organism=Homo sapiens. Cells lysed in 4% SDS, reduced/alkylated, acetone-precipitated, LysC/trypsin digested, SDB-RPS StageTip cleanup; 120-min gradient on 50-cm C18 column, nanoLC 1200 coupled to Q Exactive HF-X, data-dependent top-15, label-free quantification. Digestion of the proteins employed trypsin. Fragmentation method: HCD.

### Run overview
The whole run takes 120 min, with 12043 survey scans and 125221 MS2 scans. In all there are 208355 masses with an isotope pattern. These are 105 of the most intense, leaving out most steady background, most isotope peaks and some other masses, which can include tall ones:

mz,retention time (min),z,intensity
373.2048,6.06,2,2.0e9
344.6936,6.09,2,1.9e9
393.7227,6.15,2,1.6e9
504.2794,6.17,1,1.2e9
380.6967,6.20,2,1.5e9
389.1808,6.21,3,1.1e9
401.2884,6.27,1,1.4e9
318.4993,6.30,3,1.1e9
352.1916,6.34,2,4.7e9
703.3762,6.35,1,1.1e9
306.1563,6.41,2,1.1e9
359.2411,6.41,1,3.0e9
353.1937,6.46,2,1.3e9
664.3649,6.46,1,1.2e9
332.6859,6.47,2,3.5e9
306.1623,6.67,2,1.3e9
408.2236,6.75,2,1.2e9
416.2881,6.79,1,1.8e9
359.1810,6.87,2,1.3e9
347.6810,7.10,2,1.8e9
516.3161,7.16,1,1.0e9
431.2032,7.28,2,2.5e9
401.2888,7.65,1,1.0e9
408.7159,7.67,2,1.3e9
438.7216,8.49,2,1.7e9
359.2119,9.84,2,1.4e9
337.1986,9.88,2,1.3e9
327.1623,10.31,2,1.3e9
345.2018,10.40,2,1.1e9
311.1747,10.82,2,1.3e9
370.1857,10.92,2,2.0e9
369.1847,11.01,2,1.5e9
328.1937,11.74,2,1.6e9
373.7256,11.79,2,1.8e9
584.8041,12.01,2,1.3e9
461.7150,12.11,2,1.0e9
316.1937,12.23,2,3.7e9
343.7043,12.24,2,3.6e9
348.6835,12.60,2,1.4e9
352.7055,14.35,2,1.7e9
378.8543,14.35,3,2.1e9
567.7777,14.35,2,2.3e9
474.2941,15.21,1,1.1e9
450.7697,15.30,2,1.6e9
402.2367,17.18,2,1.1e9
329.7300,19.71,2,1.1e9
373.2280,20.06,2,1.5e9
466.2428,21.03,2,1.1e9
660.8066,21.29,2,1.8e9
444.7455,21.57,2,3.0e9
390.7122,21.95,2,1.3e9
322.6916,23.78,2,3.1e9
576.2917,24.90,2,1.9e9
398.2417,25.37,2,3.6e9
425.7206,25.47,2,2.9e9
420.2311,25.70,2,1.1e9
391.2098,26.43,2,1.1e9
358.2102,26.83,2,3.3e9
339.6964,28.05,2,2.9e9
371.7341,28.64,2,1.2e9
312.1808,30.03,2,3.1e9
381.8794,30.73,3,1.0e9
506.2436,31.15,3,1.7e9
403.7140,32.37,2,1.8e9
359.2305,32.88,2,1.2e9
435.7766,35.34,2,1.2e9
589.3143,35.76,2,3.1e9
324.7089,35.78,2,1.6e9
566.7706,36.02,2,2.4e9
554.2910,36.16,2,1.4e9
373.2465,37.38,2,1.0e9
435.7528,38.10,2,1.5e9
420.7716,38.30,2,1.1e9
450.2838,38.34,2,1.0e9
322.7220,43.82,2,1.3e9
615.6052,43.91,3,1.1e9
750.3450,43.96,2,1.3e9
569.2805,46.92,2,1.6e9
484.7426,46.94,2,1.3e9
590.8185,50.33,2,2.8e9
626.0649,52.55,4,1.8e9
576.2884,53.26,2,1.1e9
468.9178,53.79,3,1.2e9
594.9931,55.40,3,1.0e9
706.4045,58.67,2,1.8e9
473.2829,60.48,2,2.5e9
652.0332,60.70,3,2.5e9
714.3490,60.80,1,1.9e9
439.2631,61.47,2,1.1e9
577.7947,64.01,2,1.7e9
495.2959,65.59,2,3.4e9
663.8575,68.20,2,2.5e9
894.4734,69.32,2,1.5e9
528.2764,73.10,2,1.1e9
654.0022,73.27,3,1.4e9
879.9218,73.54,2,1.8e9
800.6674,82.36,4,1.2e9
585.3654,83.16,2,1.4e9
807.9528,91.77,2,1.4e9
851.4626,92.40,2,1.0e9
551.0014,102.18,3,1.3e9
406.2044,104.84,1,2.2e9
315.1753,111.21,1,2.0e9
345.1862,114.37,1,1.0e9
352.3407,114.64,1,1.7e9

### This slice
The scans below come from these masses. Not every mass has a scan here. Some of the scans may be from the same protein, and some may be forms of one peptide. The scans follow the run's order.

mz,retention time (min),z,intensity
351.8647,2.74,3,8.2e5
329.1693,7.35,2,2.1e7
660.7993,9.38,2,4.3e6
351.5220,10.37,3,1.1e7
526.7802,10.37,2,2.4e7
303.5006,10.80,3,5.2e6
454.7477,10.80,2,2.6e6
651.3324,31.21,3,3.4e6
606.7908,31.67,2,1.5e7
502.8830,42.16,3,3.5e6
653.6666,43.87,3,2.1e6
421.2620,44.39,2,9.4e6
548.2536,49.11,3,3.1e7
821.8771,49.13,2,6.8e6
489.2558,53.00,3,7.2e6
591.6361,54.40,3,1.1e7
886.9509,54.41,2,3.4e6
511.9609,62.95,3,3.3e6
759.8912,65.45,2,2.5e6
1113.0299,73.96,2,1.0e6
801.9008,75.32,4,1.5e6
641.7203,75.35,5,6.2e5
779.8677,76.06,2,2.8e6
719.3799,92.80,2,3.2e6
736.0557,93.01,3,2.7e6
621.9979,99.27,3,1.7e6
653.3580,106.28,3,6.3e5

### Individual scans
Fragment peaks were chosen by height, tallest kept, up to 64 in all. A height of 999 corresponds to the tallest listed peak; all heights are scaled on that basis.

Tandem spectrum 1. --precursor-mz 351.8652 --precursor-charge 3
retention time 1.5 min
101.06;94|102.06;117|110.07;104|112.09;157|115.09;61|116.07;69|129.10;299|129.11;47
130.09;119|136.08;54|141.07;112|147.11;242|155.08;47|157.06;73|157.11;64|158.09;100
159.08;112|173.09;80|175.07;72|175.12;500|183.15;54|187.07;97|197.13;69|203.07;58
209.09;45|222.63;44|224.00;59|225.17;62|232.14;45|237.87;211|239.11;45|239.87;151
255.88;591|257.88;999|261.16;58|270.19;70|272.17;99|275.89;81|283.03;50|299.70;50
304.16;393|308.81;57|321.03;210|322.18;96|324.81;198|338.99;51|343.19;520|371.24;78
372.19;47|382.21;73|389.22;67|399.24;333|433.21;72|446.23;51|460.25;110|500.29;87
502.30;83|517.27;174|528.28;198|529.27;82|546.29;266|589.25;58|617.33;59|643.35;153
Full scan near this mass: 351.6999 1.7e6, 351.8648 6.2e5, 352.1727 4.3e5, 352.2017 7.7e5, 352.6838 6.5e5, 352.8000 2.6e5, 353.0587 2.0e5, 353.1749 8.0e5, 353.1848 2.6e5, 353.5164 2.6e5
Explained peaks: none made
Proposed peptide: no confident match

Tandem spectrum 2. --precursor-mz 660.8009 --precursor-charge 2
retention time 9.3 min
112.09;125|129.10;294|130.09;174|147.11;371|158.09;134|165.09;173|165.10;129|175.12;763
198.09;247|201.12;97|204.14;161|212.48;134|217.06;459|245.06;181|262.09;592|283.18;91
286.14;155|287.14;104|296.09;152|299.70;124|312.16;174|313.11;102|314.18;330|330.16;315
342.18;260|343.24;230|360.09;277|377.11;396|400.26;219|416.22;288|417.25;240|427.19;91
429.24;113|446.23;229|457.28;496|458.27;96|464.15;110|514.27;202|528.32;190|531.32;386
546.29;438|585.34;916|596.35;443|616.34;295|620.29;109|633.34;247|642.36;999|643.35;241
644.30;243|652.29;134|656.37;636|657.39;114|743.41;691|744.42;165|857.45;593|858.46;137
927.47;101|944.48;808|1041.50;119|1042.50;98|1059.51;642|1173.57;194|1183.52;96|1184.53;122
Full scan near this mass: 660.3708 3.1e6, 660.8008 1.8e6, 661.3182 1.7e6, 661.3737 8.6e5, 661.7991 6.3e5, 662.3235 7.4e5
Explained peaks: {"y1-H2O": 129.10, "y1-NH3": 130.09, "y1": 147.11, "b2-CH4SO": 198.09, "b2-NH3": 245.06, "b2": 262.09, "internal SAGA": 287.14, "b3-CH4SO": 313.11, "y3": 343.24, "b3-NH3": 360.09, "b3": 377.11, "y4": 400.26, "y5": 457.28, "b4": 464.15, "y6": 528.32, "y7": 585.34, "precursor-NH3^2": 652.29, "y8": 656.37, "y9": 743.41, "y10": 857.45, "y11": 944.48, "y12-H2O": 1041.50, "y12-NH3": 1042.50, "y12": 1059.51, "y13": 1173.57}
Proposed peptide: M[+15.9949]NDSNSAGAGGPVK
ID confidence: confident
Source protein: Ras-related protein Rab-8B (RAB8B, Q92930)

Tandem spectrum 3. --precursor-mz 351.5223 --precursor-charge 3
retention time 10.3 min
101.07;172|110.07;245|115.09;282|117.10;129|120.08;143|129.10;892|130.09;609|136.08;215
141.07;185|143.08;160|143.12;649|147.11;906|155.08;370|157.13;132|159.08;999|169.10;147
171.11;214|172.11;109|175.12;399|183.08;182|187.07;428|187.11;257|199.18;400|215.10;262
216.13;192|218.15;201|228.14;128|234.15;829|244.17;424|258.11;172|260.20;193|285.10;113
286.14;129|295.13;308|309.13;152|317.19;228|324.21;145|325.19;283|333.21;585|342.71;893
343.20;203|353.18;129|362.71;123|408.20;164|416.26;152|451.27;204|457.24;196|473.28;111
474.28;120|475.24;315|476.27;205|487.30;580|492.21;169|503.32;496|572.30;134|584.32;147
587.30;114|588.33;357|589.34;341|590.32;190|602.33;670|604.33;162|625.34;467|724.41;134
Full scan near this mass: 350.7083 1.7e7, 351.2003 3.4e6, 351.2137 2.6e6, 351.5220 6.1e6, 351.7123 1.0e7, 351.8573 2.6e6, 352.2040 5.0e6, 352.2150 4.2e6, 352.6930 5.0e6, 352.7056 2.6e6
Explained peaks: {"imm(H)": 110.07, "y1-H2O": 129.10, "y1-NH3": 130.09, "y1": 147.11, "a2": 159.08, "b2": 187.07, "y2": 218.15, "internal AVG": 228.14, "b3": 258.11, "internal GNH": 309.13, "y7^2": 362.71, "internal VGNH": 408.20, "y6": 625.34, "y7": 724.41}
Proposed peptide: DAAAVGNHVAK
ID confidence: confident
Source protein: NEDD8-activating enzyme E1 regulatory subunit (NAE1, Q13564)

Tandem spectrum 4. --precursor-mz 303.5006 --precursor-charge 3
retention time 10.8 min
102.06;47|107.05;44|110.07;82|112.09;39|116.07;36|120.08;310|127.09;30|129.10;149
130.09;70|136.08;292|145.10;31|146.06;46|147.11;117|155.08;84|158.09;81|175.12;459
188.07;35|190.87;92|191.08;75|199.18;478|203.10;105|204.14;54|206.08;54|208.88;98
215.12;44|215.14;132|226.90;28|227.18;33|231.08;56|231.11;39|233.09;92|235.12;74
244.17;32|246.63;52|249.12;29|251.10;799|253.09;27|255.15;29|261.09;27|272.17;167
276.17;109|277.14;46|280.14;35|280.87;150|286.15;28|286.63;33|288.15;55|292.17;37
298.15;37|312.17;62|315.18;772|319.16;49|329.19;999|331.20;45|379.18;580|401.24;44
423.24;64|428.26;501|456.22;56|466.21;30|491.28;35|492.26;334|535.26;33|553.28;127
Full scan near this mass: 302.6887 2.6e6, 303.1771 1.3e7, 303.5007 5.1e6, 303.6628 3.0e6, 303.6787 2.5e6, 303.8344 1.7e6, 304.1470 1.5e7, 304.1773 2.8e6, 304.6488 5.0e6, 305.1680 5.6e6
Explained peaks: {"imm(E)": 102.06, "imm(H)": 110.07, "y1-H2O": 129.10, "y1-NH3": 130.09, "y1": 147.11, "a2": 199.18, "y2": 204.14, "b2": 227.18, "y5^2": 277.14, "y3": 319.16, "y4": 456.22, "y5": 553.28}
Proposed peptide: ILEPHN[+0.9840]GK
ID confidence: fairly confident
Source protein: Tyrosine-protein phosphatase non-receptor type 1 (PTPN1, P18031)

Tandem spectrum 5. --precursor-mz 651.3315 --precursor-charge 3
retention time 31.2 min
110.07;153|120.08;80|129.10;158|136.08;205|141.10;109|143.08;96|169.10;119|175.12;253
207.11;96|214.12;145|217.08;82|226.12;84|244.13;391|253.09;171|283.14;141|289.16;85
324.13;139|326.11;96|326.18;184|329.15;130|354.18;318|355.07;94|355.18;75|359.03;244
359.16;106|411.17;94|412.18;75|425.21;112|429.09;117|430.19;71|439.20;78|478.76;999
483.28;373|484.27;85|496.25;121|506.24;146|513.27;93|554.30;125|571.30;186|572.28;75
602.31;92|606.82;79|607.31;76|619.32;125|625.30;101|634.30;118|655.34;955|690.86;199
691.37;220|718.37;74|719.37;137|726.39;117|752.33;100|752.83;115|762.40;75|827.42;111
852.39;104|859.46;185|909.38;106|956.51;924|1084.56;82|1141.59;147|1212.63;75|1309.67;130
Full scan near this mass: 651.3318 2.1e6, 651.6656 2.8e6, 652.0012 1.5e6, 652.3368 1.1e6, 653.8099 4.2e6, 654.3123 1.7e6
Explained peaks: {"imm(H)": 110.07, "internal AP-CO": 141.10, "internal AA": 143.08, "internal AP": 169.10, "y1": 175.12, "b3": 214.12, "internal DT": 217.08, "internal PAG": 226.12, "internal TAA": 244.13, "internal PAGG": 283.14, "b4": 329.15, "internal PAGGA": 354.18, "internal DTAA": 359.16, "b5-H2O": 412.18, "b5": 430.19, "y10^2": 478.76, "y5": 483.28, "y6": 554.30, "y13^2": 571.30, "y14^2": 606.82, "b8-H2O": 625.30, "y15^2": 655.34, "y16^2": 690.86, "y7": 691.37, "y17^2": 726.39, "y8": 762.40, "y9": 859.46, "y10": 956.51, "y12": 1084.56, "y13": 1141.59, "y14": 1212.63, "y15": 1309.67}
Proposed peptide: GGVDTAAAPAGGAPPAHAPGPGR
ID confidence: confident
Source protein: EKC/KEOPS complex subunit LAGE3 (LAGE3, Q14657)

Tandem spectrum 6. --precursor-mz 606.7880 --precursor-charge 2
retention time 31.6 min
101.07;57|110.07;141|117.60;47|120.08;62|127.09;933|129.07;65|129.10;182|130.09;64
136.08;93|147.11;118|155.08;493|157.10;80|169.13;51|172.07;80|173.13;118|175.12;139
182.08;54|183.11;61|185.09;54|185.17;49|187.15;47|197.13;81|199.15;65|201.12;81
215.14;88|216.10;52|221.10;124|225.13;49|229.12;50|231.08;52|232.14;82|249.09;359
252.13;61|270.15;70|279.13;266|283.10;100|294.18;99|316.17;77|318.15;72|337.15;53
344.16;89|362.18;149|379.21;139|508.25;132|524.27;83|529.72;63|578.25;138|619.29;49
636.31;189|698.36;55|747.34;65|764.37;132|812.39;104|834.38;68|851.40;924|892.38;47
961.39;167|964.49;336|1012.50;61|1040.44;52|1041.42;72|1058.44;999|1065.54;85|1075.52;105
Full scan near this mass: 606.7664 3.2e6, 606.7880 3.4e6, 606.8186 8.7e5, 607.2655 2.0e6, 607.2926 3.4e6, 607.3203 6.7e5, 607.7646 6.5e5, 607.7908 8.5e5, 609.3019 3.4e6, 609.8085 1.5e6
Explained peaks: {"imm(Q)": 101.07, "imm(F)": 120.08, "y1": 175.12, "b2-CH4SO": 185.09, "a2": 221.10, "b2-H2O": 231.08, "y2": 232.14, "b2": 249.09, "b3-H2O": 344.16, "b3": 362.18, "y3": 379.21, "y4": 508.25, "y9-H2O^2": 524.27, "y5": 636.31, "y6-NH3": 747.34, "y6": 764.37, "y7-NH3": 834.38, "y7": 851.40, "y8": 964.49, "y9": 1065.54}
Proposed peptide: M[+15.9949]TISQQEFGR
ID confidence: confident
Source protein: 26S proteasome non-ATPase regulatory subunit 4 (PSMD4, P55036)

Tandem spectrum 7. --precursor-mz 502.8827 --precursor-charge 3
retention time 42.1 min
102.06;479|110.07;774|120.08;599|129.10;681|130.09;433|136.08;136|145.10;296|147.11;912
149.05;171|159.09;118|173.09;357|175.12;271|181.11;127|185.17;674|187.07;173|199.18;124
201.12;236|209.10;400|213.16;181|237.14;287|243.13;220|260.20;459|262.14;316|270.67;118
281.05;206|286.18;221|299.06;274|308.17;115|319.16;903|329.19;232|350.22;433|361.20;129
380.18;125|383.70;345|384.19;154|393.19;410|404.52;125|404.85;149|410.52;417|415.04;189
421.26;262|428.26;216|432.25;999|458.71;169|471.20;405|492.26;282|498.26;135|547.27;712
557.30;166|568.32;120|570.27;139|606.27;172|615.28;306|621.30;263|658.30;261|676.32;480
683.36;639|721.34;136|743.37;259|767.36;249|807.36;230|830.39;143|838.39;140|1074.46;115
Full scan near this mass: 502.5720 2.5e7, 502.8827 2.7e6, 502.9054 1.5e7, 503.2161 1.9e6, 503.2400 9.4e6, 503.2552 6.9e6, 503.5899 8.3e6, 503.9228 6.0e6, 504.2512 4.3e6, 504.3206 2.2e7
Explained peaks: {"imm(H)": 110.07, "imm(W)": 159.09, "y1": 175.12, "y2": 361.20, "y3": 498.26, "y6": 767.36, "y7": 838.39}
Proposed peptide: TM[+15.9949]SM[+15.9949]WAGPDHWR
ID confidence: fairly confident
Source protein: Condensin complex subunit 2 (NCAPH, Q15003)
Probable second peptide in the scan: IVHAFDM[+15.9949]EDLGDK, charge 3, m/z 502.57; its peaks: y1 147.11, b2 213.16, y2 262.14, y3 319.16, b3 350.22, b4 421.26, y4 432.25, y5 547.27, b5 568.32, y6 676.32, b6 683.36, b7 830.39, b9 1074.46

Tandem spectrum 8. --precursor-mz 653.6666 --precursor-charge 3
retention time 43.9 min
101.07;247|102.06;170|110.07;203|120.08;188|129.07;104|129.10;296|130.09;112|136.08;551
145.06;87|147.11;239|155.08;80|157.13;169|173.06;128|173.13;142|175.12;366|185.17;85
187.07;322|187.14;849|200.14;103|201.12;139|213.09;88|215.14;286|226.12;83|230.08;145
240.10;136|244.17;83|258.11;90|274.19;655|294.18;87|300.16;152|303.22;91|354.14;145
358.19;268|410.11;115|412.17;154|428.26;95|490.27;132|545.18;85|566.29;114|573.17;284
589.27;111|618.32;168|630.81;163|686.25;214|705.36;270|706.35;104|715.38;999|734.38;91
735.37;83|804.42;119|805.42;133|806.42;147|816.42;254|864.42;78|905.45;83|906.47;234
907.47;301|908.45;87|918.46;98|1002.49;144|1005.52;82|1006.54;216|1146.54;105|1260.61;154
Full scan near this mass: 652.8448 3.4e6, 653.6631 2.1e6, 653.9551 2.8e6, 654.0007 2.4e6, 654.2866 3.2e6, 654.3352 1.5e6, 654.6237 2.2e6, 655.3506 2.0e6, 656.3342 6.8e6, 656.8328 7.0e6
Explained peaks: {"imm(Q)": 101.07, "imm(E)": 102.06, "y1-H2O": 129.10, "y1-NH3": 130.09, "y1": 147.11, "a2": 187.14, "b2": 215.14, "y2": 303.22, "y5": 618.32, "y11^2": 630.81, "y6": 705.36, "y13-H2O^2": 735.37, "y7": 804.42, "y15-NH3^2": 864.42, "y11": 1260.61}
Proposed peptide: TIEQNIN[+0.9840]NLNVSEADRK
ID confidence: tentative
Lower-ranked matches: TIEQNINN[+0.9840]LNVSEADRK [tentative]
Source protein: Condensin complex subunit 2 (NCAPH, Q15003)

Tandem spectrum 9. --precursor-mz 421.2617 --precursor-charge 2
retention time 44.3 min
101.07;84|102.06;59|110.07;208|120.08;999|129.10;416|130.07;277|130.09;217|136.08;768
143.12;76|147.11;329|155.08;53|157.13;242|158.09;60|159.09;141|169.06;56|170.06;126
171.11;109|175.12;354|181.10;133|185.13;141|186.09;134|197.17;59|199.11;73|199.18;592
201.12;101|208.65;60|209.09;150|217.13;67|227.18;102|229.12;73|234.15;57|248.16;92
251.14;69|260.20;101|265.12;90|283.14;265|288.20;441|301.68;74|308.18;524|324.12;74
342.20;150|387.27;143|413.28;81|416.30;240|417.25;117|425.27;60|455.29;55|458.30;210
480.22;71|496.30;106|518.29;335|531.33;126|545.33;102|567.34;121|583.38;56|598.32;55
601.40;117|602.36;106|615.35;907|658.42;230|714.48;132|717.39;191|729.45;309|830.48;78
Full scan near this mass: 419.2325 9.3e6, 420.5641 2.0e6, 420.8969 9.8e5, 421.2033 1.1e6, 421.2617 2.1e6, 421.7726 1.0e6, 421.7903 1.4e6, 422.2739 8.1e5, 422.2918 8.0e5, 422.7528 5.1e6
Explained peaks: {"imm(E)": 102.06, "y1-NH3": 158.09, "y1": 175.12, "a2": 199.18, "b2": 227.18, "y2": 288.20, "y5^2": 308.18, "y3": 417.25, "y4": 518.29, "y5-NH3": 598.32, "y5": 615.35}
Proposed peptide: LIPTELR
ID confidence: fairly confident
Source protein: U3 small nucleolar ribonucleoprotein protein IMP4 (IMP4, Q96G21) (or a close relative)

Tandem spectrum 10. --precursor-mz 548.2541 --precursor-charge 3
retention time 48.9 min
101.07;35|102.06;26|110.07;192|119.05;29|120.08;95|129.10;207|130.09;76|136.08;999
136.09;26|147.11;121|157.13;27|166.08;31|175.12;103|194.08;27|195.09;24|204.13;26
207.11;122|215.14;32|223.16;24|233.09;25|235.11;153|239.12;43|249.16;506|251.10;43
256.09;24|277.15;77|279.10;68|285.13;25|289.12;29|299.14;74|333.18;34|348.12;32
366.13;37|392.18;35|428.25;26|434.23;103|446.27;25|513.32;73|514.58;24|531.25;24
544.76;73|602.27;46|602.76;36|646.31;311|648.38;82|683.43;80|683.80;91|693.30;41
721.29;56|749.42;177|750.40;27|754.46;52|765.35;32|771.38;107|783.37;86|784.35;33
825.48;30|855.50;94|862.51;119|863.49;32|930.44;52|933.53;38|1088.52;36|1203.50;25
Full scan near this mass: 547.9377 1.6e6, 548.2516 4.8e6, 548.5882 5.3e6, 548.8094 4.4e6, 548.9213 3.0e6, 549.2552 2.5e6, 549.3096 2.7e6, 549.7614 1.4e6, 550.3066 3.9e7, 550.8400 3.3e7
Explained peaks: {"imm(E)": 102.06, "imm(H)": 110.07, "imm(F)": 120.08, "y1-H2O": 129.10, "y1-NH3": 130.09, "imm(Y)": 136.08, "y1": 147.11, "a2": 249.16, "internal YD-CO": 251.10, "b2": 277.15, "internal YD": 279.10, "internal FH": 285.13, "y3": 333.18, "internal YDS-H2O": 348.12, "internal YDS": 366.13, "y7^2": 392.18, "y4": 434.23, "y5-H2O": 531.25, "y10^2": 544.76, "y11^2": 602.27, "y6": 646.31, "y12^2": 683.80, "y7-H2O": 765.35, "y7": 783.37, "y8": 930.44, "y10": 1088.52}
Proposed peptide: YIYDSAFHPDTGEK
ID confidence: confident
Source protein: Sideroflexin-1 (SFXN1, Q9H9B4)

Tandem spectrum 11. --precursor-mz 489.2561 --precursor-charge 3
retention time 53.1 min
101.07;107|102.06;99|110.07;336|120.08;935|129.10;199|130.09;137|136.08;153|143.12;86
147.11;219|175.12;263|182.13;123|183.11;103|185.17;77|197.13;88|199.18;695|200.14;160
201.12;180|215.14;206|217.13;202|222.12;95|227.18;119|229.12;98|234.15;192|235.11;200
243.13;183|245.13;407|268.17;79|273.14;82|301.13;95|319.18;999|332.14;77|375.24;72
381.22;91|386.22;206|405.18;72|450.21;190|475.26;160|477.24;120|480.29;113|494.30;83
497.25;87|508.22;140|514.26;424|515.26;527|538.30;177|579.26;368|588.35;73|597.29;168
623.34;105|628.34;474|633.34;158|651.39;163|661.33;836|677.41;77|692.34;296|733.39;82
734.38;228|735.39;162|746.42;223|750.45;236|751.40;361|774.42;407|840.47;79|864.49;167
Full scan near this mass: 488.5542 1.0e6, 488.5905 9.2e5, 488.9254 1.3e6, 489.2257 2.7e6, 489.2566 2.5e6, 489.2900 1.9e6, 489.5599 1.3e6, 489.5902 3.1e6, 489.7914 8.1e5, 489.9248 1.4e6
Explained peaks: {"imm(Q)": 101.07, "a1": 102.06, "imm(F)": 120.08, "y1": 175.12, "y3-CH4SO": 386.22, "y3": 450.21, "b4": 514.26, "y4-CH4SO": 515.26, "y4": 579.26, "y5-CH4SO": 628.34, "a5": 633.34, "b5": 661.33, "y5": 692.34, "a6": 746.42, "b6": 774.42}
Proposed peptide: ERVEFILEQM[+15.9949]R
ID confidence: confident
Source protein: 26S proteasome non-ATPase regulatory subunit 12 (PSMD12, O00232)
Probable second peptide in the scan: QVVLYSIR, charge 2, m/z 489.29; its peaks: y3 375.24, y4 538.30, y5 651.39, y6 750.45

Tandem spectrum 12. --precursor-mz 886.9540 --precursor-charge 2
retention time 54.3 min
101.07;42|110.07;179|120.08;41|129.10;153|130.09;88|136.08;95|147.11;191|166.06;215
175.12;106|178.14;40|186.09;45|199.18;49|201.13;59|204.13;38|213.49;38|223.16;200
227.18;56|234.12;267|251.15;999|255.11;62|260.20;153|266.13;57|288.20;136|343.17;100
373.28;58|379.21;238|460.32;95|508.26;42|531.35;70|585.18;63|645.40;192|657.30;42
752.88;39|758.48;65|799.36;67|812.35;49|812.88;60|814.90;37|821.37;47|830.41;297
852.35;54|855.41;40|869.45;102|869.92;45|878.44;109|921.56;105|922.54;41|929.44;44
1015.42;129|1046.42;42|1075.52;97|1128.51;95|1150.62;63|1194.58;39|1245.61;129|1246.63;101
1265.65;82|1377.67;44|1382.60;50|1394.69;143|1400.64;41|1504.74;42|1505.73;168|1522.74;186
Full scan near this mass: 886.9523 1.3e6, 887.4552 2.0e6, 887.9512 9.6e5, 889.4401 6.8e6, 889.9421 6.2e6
Explained peaks: {"imm(Q)": 101.07, "imm(H)": 110.07, "y1-H2O": 129.10, "y1-NH3": 130.09, "imm(Y)": 136.08, "y1": 147.11, "internal NA": 186.09, "internal LI-CO": 199.18, "internal SL": 201.13, "a2": 223.16, "internal LI": 227.18, "b2": 251.15, "y2": 260.20, "internal HQ": 266.13, "y3": 373.28, "b3": 379.21, "y4": 460.32, "b4": 508.26, "y5": 531.35, "y6": 645.40, "b11^2": 657.30, "y13-H2O^2": 752.88, "y7": 758.48, "y14^2": 830.41, "b7": 852.35, "precursor-NH3^2": 878.44, "b8": 1015.42, "b9": 1128.51, "y10": 1150.62, "y11": 1265.65, "y12-NH3": 1377.67, "b12-H2O": 1382.60, "y12": 1394.69, "y13-H2O": 1504.74, "y13-NH3": 1505.73, "y13": 1522.74}
Proposed peptide: LHQEDNDYINASLIK
ID confidence: confident
Source protein: Tyrosine-protein phosphatase non-receptor type 1 (PTPN1, P18031)

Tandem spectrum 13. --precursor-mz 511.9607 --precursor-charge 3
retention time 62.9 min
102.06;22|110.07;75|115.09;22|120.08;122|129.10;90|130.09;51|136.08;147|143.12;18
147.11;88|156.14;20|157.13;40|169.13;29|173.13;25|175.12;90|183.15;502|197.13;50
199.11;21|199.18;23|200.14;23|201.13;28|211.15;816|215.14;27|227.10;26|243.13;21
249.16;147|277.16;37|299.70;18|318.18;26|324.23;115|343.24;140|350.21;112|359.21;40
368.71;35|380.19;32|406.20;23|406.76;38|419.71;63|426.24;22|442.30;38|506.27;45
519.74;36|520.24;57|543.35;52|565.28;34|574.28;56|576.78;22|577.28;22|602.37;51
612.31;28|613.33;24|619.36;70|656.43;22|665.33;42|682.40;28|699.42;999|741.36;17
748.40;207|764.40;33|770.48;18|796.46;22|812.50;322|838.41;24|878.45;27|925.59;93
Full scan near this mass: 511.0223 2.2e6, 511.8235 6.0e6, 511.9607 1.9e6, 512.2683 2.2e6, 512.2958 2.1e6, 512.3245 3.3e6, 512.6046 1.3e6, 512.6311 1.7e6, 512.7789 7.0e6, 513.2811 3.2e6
Explained peaks: {"imm(E)": 102.06, "imm(H)": 110.07, "y1-H2O": 129.10, "y1-NH3": 130.09, "y1": 147.11, "a2": 215.14, "b2": 243.13, "y3": 343.24, "b3": 380.19, "y4": 442.30, "y5": 543.35, "y6": 656.43, "b6": 665.33, "b7": 764.40, "y7": 770.48, "b8": 878.45}
Proposed peptide: LEHIDGVNLTVPVK
ID confidence: fairly confident
Source protein: Mitochondrial mRNA pseudouridine synthase RPUSD3 (RPUSD3, Q6P087)
Probable second peptide in the scan: YIEIFPSR, charge 2, m/z 512.78; its peaks: y1 175.12, b2 277.16, y3 359.21, b3 406.20, y4 506.27, y5 619.36, y6 748.40

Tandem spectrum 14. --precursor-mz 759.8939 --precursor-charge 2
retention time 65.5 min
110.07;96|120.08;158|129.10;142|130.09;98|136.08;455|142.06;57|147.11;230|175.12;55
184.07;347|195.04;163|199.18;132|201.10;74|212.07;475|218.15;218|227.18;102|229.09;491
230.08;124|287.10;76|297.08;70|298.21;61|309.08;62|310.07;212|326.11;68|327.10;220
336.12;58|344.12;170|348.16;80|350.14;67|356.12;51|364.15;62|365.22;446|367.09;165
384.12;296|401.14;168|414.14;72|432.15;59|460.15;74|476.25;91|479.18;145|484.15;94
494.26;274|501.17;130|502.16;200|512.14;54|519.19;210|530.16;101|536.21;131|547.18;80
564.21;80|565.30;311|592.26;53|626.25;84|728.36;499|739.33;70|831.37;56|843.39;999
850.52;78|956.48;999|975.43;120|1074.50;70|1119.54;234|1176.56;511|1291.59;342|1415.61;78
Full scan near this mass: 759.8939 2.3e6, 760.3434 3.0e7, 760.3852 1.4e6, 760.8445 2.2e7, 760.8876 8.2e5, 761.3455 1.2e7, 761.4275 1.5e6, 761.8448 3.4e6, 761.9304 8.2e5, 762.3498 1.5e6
Explained peaks: {"imm(F)": 120.08, "y1-H2O": 129.10, "y1-NH3": 130.09, "y1": 147.11, "a2": 199.18, "b2": 227.18, "b3": 298.21, "y7": 831.37, "y9": 975.43, "y10": 1074.50}
Proposed peptide: IIAFVGSPVEDN[+0.9840]EK
ID confidence: tentative
Source protein: 26S proteasome non-ATPase regulatory subunit 4 (PSMD4, P55036), if the peptide is right

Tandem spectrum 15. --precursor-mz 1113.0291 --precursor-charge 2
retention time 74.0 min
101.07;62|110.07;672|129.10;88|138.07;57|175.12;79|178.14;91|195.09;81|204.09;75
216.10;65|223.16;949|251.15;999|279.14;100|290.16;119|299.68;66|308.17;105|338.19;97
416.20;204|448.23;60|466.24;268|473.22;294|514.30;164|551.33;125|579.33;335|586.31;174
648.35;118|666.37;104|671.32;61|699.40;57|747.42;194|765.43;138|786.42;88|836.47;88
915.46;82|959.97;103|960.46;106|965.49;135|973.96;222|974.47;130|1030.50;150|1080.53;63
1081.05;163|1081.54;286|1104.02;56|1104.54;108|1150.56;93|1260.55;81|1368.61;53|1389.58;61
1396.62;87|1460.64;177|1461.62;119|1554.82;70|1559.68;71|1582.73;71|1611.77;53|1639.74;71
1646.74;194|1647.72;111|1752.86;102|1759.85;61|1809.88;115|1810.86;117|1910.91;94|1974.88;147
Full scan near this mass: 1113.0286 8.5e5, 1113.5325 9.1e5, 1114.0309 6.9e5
Explained peaks: {"imm(Q)": 101.07, "imm(H)": 110.07, "internal GH": 195.09, "internal SQ": 216.10, "a2": 223.16, "b2": 251.15, "y2": 279.14, "internal LGH": 308.17, "b3": 338.19, "y3": 416.20, "b4-H2O": 448.23, "b4": 466.24, "y4": 473.22, "a5": 551.33, "b5": 579.33, "y5": 586.31, "b6-H2O": 648.35, "b6": 666.37, "y6": 699.40, "b7-H2O": 747.42, "b7": 765.43, "y7": 786.42, "b8": 836.47, "y8": 915.46, "b18^2": 973.96, "y9": 1030.50, "b10": 1080.53, "precursor-H2O^2": 1104.02, "precursor-NH3^2": 1104.54, "y11": 1260.55, "y12": 1389.58, "y13-CH4SO": 1396.62, "y13": 1460.64, "y14": 1559.68, "y15-CH4SO": 1582.73, "b15": 1639.74, "y15": 1646.74, "b16": 1752.86, "b17": 1809.88, "y18-CH4SO": 1910.91, "y18": 1974.88}
Proposed peptide: HISQISVAEDDDESLLGHLM[+15.9949]
ID confidence: confident
Source protein: Adenosine 5'-monophosphoramidase HINT1 (HINT1, P49773)

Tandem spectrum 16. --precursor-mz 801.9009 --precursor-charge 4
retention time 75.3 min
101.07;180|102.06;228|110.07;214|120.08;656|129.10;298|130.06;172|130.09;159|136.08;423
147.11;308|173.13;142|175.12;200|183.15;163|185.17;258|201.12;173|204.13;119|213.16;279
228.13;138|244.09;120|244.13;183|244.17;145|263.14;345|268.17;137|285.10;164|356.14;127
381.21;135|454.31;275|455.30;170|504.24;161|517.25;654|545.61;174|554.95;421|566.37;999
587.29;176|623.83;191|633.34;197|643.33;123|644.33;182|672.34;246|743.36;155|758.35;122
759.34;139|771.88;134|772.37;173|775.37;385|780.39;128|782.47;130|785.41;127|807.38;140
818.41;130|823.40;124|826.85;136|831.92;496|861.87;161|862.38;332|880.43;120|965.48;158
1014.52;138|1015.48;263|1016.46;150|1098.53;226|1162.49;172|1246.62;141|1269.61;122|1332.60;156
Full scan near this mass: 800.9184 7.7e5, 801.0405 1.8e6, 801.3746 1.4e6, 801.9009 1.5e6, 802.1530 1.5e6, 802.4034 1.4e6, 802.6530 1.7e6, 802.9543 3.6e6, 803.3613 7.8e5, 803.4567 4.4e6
Explained peaks: {"imm(Q)": 101.07, "imm(H)": 110.07, "imm(F)": 120.08, "y1-H2O": 129.10, "y1-NH3": 130.09, "imm(Y)": 136.08, "y1": 147.11, "internal QD": 244.09, "internal PLG": 268.17, "b2": 285.10, "b3": 356.14, "y3": 381.21, "b14^3": 517.25, "b15^3": 554.95, "b16^3": 587.29, "y5": 672.34, "y13^2": 771.88, "b14^2": 775.37, "y6": 785.41, "b22^3": 807.38, "b15-NH3^2": 823.40, "b15^2": 831.92, "b16^2": 880.43, "b18^2": 965.48, "y8": 1015.48, "y9": 1162.49, "y11": 1332.60}
Proposed peptide: M[+15.9949]HAAYIRPGGVHQDLPLGLM[+15.9949]DDIYQFSK
ID confidence: fairly confident
Source protein: NADH dehydrogenase [ubiquinone] iron-sulfur protein 2, mitochondrial (NDUFS2, O75306)

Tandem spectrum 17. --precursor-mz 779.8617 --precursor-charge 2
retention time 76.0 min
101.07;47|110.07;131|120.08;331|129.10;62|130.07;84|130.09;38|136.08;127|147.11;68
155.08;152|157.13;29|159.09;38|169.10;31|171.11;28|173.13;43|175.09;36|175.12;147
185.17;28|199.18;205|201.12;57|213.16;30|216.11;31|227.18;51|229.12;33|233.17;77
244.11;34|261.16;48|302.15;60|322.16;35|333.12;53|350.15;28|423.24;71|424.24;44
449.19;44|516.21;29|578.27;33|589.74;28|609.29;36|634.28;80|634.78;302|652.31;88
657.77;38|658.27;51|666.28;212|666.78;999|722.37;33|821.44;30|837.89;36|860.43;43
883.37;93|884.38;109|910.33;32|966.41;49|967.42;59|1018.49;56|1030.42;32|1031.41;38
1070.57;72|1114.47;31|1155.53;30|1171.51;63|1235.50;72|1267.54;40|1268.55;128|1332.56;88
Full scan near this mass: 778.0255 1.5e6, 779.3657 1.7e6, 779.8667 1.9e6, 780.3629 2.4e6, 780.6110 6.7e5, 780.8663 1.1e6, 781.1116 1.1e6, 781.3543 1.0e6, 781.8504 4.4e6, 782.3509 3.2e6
Explained peaks: {"y1-H2O": 129.10, "y1-NH3": 130.09, "imm(Y)": 136.08, "y1": 147.11, "imm(W)": 159.09, "a2": 216.11, "b2": 244.11, "y5": 609.29, "y6": 722.37, "y7": 821.44}
Proposed peptide: GWDDTYVLSDM[+15.9949]LK
ID confidence: fairly confident
Source protein: eEF1A lysine and N-terminal methyltransferase (METTL13, Q8N6R0)

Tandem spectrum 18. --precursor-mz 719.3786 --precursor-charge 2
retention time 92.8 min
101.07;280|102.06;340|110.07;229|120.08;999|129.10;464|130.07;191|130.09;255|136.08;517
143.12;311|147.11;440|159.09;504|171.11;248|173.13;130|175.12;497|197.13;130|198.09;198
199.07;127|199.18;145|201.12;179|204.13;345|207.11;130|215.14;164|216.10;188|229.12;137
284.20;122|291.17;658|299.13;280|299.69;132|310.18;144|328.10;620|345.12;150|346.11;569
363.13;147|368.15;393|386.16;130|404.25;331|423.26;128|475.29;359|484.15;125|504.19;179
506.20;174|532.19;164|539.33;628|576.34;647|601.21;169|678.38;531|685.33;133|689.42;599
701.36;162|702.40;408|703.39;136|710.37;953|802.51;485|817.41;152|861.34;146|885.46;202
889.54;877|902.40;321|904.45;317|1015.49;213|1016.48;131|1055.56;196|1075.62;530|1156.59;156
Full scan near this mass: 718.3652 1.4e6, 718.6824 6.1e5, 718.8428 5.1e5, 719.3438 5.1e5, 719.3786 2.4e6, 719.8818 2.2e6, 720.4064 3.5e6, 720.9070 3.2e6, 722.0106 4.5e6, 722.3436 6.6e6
Explained peaks: {"a1": 101.07, "y1-H2O": 129.10, "y1-NH3": 130.09, "y1": 147.11, "imm(W)": 159.09, "internal SL-CO": 173.13, "internal LT-H2O": 197.13, "b2-H2O": 198.09, "b2-NH3": 199.07, "internal SL": 201.12, "y2": 204.13, "internal LT": 215.14, "b2": 216.10, "y3": 291.17, "b3-H2O": 345.12, "b3-NH3": 346.11, "b3": 363.13, "y4": 404.25, "y5": 475.29, "b4-NH3": 532.19, "y6": 576.34, "b6-CH4SO": 685.33, "y7": 689.42, "precursor-H2O^2": 710.37, "y8": 802.51, "y9": 889.54, "b9-H2O": 1016.48, "y10": 1075.62}
Proposed peptide: QSM[+15.9949]WSLLTALSGK
ID confidence: confident
Source protein: Condensin complex subunit 2 (NCAPH, Q15003)

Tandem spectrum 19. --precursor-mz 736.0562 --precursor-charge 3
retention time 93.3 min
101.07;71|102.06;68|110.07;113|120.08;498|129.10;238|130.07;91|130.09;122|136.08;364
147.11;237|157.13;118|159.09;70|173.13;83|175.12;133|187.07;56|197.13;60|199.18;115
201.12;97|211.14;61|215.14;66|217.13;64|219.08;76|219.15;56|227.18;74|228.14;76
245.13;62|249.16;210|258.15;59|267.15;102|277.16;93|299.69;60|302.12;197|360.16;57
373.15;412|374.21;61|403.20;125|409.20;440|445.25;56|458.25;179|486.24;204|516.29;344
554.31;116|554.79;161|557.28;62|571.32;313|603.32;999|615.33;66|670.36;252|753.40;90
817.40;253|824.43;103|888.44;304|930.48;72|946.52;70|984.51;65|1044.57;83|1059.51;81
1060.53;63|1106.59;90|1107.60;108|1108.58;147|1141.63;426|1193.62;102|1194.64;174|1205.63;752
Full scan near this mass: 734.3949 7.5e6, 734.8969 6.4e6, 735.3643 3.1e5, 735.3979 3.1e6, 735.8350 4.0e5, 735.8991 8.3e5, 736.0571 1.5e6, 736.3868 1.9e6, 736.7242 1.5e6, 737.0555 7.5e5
Explained peaks: {"imm(E)": 102.06, "imm(F)": 120.08, "y1-H2O": 129.10, "y1-NH3": 130.09, "y1": 147.11, "a2": 199.18, "b2": 227.18, "y2-H2O": 258.15, "y9^2": 554.79, "y10-CH4SO^2": 571.32, "y10^2": 603.32, "b8": 817.40, "b9": 888.44, "y9": 1108.58, "y10-CH4SO": 1141.63, "y10": 1205.63}
Proposed peptide: ILMAAPGM[+31.9898]AIPPFIM[+15.9949]NTLEK
ID confidence: doubtful
Lower-ranked matches: ILM[+31.9898]AAPGMAIPPFIM[+15.9949]NTLEK [doubtful]
Source protein: Sideroflexin-1 (SFXN1, Q9H9B4), if the peptide is right

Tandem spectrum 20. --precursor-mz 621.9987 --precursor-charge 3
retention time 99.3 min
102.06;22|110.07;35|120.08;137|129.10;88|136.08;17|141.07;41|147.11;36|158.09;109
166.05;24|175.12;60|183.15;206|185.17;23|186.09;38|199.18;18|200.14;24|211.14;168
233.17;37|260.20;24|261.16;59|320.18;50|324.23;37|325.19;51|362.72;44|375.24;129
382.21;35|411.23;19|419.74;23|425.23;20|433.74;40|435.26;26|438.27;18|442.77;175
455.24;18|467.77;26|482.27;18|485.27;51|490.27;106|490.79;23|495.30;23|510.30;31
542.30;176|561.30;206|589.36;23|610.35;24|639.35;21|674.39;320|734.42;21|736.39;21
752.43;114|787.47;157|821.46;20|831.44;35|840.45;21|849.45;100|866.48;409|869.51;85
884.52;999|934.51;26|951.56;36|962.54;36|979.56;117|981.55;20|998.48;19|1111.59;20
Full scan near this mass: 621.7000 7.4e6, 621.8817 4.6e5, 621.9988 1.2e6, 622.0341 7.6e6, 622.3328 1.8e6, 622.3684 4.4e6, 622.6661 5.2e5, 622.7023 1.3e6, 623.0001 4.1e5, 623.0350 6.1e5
Explained peaks: {"imm(E)": 102.06, "imm(H)": 110.07, "imm(F)": 120.08, "y1-H2O": 129.10, "y1": 147.11, "a2": 158.09, "b2": 186.09, "y2": 260.20, "b8-NH3^2": 425.23, "b8^2": 433.74, "y5": 589.36, "y6": 736.39, "y14-NH3^2": 831.44, "b8-NH3": 849.45, "b8": 866.48, "y8": 998.48, "y9": 1111.59}
Proposed peptide: NAFGLHLIDFM[+15.9949]SEILK
ID confidence: fairly confident
Source protein: Condensin complex subunit 2 (NCAPH, Q15003)
Probable second peptide in the scan: KEGGLGPLNIPLLADVTR, charge 3, m/z 621.70; its peaks: y1 175.12, y3 375.24, b5 485.27, b6 542.30, y5 561.30, b7 639.35, y6 674.39, b8 752.43, y7 787.47, y8 884.52, b10 979.56

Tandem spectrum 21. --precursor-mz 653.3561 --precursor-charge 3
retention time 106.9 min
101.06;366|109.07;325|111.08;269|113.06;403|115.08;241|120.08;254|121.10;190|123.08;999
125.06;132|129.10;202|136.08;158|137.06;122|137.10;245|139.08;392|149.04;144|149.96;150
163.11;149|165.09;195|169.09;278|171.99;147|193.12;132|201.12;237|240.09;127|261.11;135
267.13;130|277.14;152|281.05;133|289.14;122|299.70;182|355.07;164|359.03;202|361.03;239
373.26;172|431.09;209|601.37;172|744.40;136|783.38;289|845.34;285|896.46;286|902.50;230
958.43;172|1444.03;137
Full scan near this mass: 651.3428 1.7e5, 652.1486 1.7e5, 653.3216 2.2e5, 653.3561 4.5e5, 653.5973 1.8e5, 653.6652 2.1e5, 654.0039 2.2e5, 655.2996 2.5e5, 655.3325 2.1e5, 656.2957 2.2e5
Explained peaks: none made
Proposed peptide: no confident match

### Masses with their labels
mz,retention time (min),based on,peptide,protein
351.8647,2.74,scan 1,unknown,-
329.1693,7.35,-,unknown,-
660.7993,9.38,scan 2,M[+15.9949]NDSNSAGAGGPVK,RAB8B
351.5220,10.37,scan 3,DAAAVGNHVAK,NAE1
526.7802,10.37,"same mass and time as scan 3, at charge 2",DAAAVGNHVAK,NAE1
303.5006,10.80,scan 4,ILEPHN[+0.9840]GK,PTPN1
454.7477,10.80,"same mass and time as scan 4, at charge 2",ILEPHN[+0.9840]GK,PTPN1
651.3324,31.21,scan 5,GGVDTAAAPAGGAPPAHAPGPGR,LAGE3
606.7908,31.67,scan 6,M[+15.9949]TISQQEFGR,PSMD4
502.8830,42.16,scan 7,TM[+15.9949]SM[+15.9949]WAGPDHWR,NCAPH
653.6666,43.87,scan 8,TIEQNIN[+0.9840]NLNVSEADRK (site uncertain),NCAPH
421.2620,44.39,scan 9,LIPTELR,IMP4 (or a close relative)
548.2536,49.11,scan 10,YIYDSAFHPDTGEK,SFXN1
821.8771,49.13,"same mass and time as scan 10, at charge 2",YIYDSAFHPDTGEK,SFXN1
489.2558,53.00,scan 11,ERVEFILEQM[+15.9949]R,PSMD12
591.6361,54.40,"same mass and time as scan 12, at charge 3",LHQEDNDYINASLIK,PTPN1
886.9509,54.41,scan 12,LHQEDNDYINASLIK,PTPN1
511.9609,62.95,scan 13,LEHIDGVNLTVPVK,RPUSD3
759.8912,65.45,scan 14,IIAFVGSPVEDN[+0.9840]EK (uncertain),"PSMD4, if the peptide is right"
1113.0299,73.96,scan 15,HISQISVAEDDDESLLGHLM[+15.9949],HINT1
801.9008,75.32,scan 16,M[+15.9949]HAAYIRPGGVHQDLPLGLM[+15.9949]DDIYQFSK,NDUFS2
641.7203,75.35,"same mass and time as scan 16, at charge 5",M[+15.9949]HAAYIRPGGVHQDLPLGLM[+15.9949]DDIYQFSK,NDUFS2
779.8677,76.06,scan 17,GWDDTYVLSDM[+15.9949]LK,METTL13
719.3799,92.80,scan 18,QSM[+15.9949]WSLLTALSGK,NCAPH
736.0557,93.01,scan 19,ILMAAPGM[+31.9898]AIPPFIM[+15.9949]NTLEK (only a guess),"SFXN1, if the peptide is right"
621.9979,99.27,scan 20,NAFGLHLIDFM[+15.9949]SEILK,NCAPH
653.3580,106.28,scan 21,unknown,-

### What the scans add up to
- Scans 4 and 12: 2 peptides of Tyrosine-protein phosphatase non-receptor type 1 (PTPN1, P18031). These scans cover residues 59-73 and 316-323 of its 435 residues.
- Scans 7, 8, 18 and 20: 4 peptides of Condensin complex subunit 2 (NCAPH, Q15003). These scans cover residues 127-142, 222-238, 435-446 and 649-661 of its 741 residues.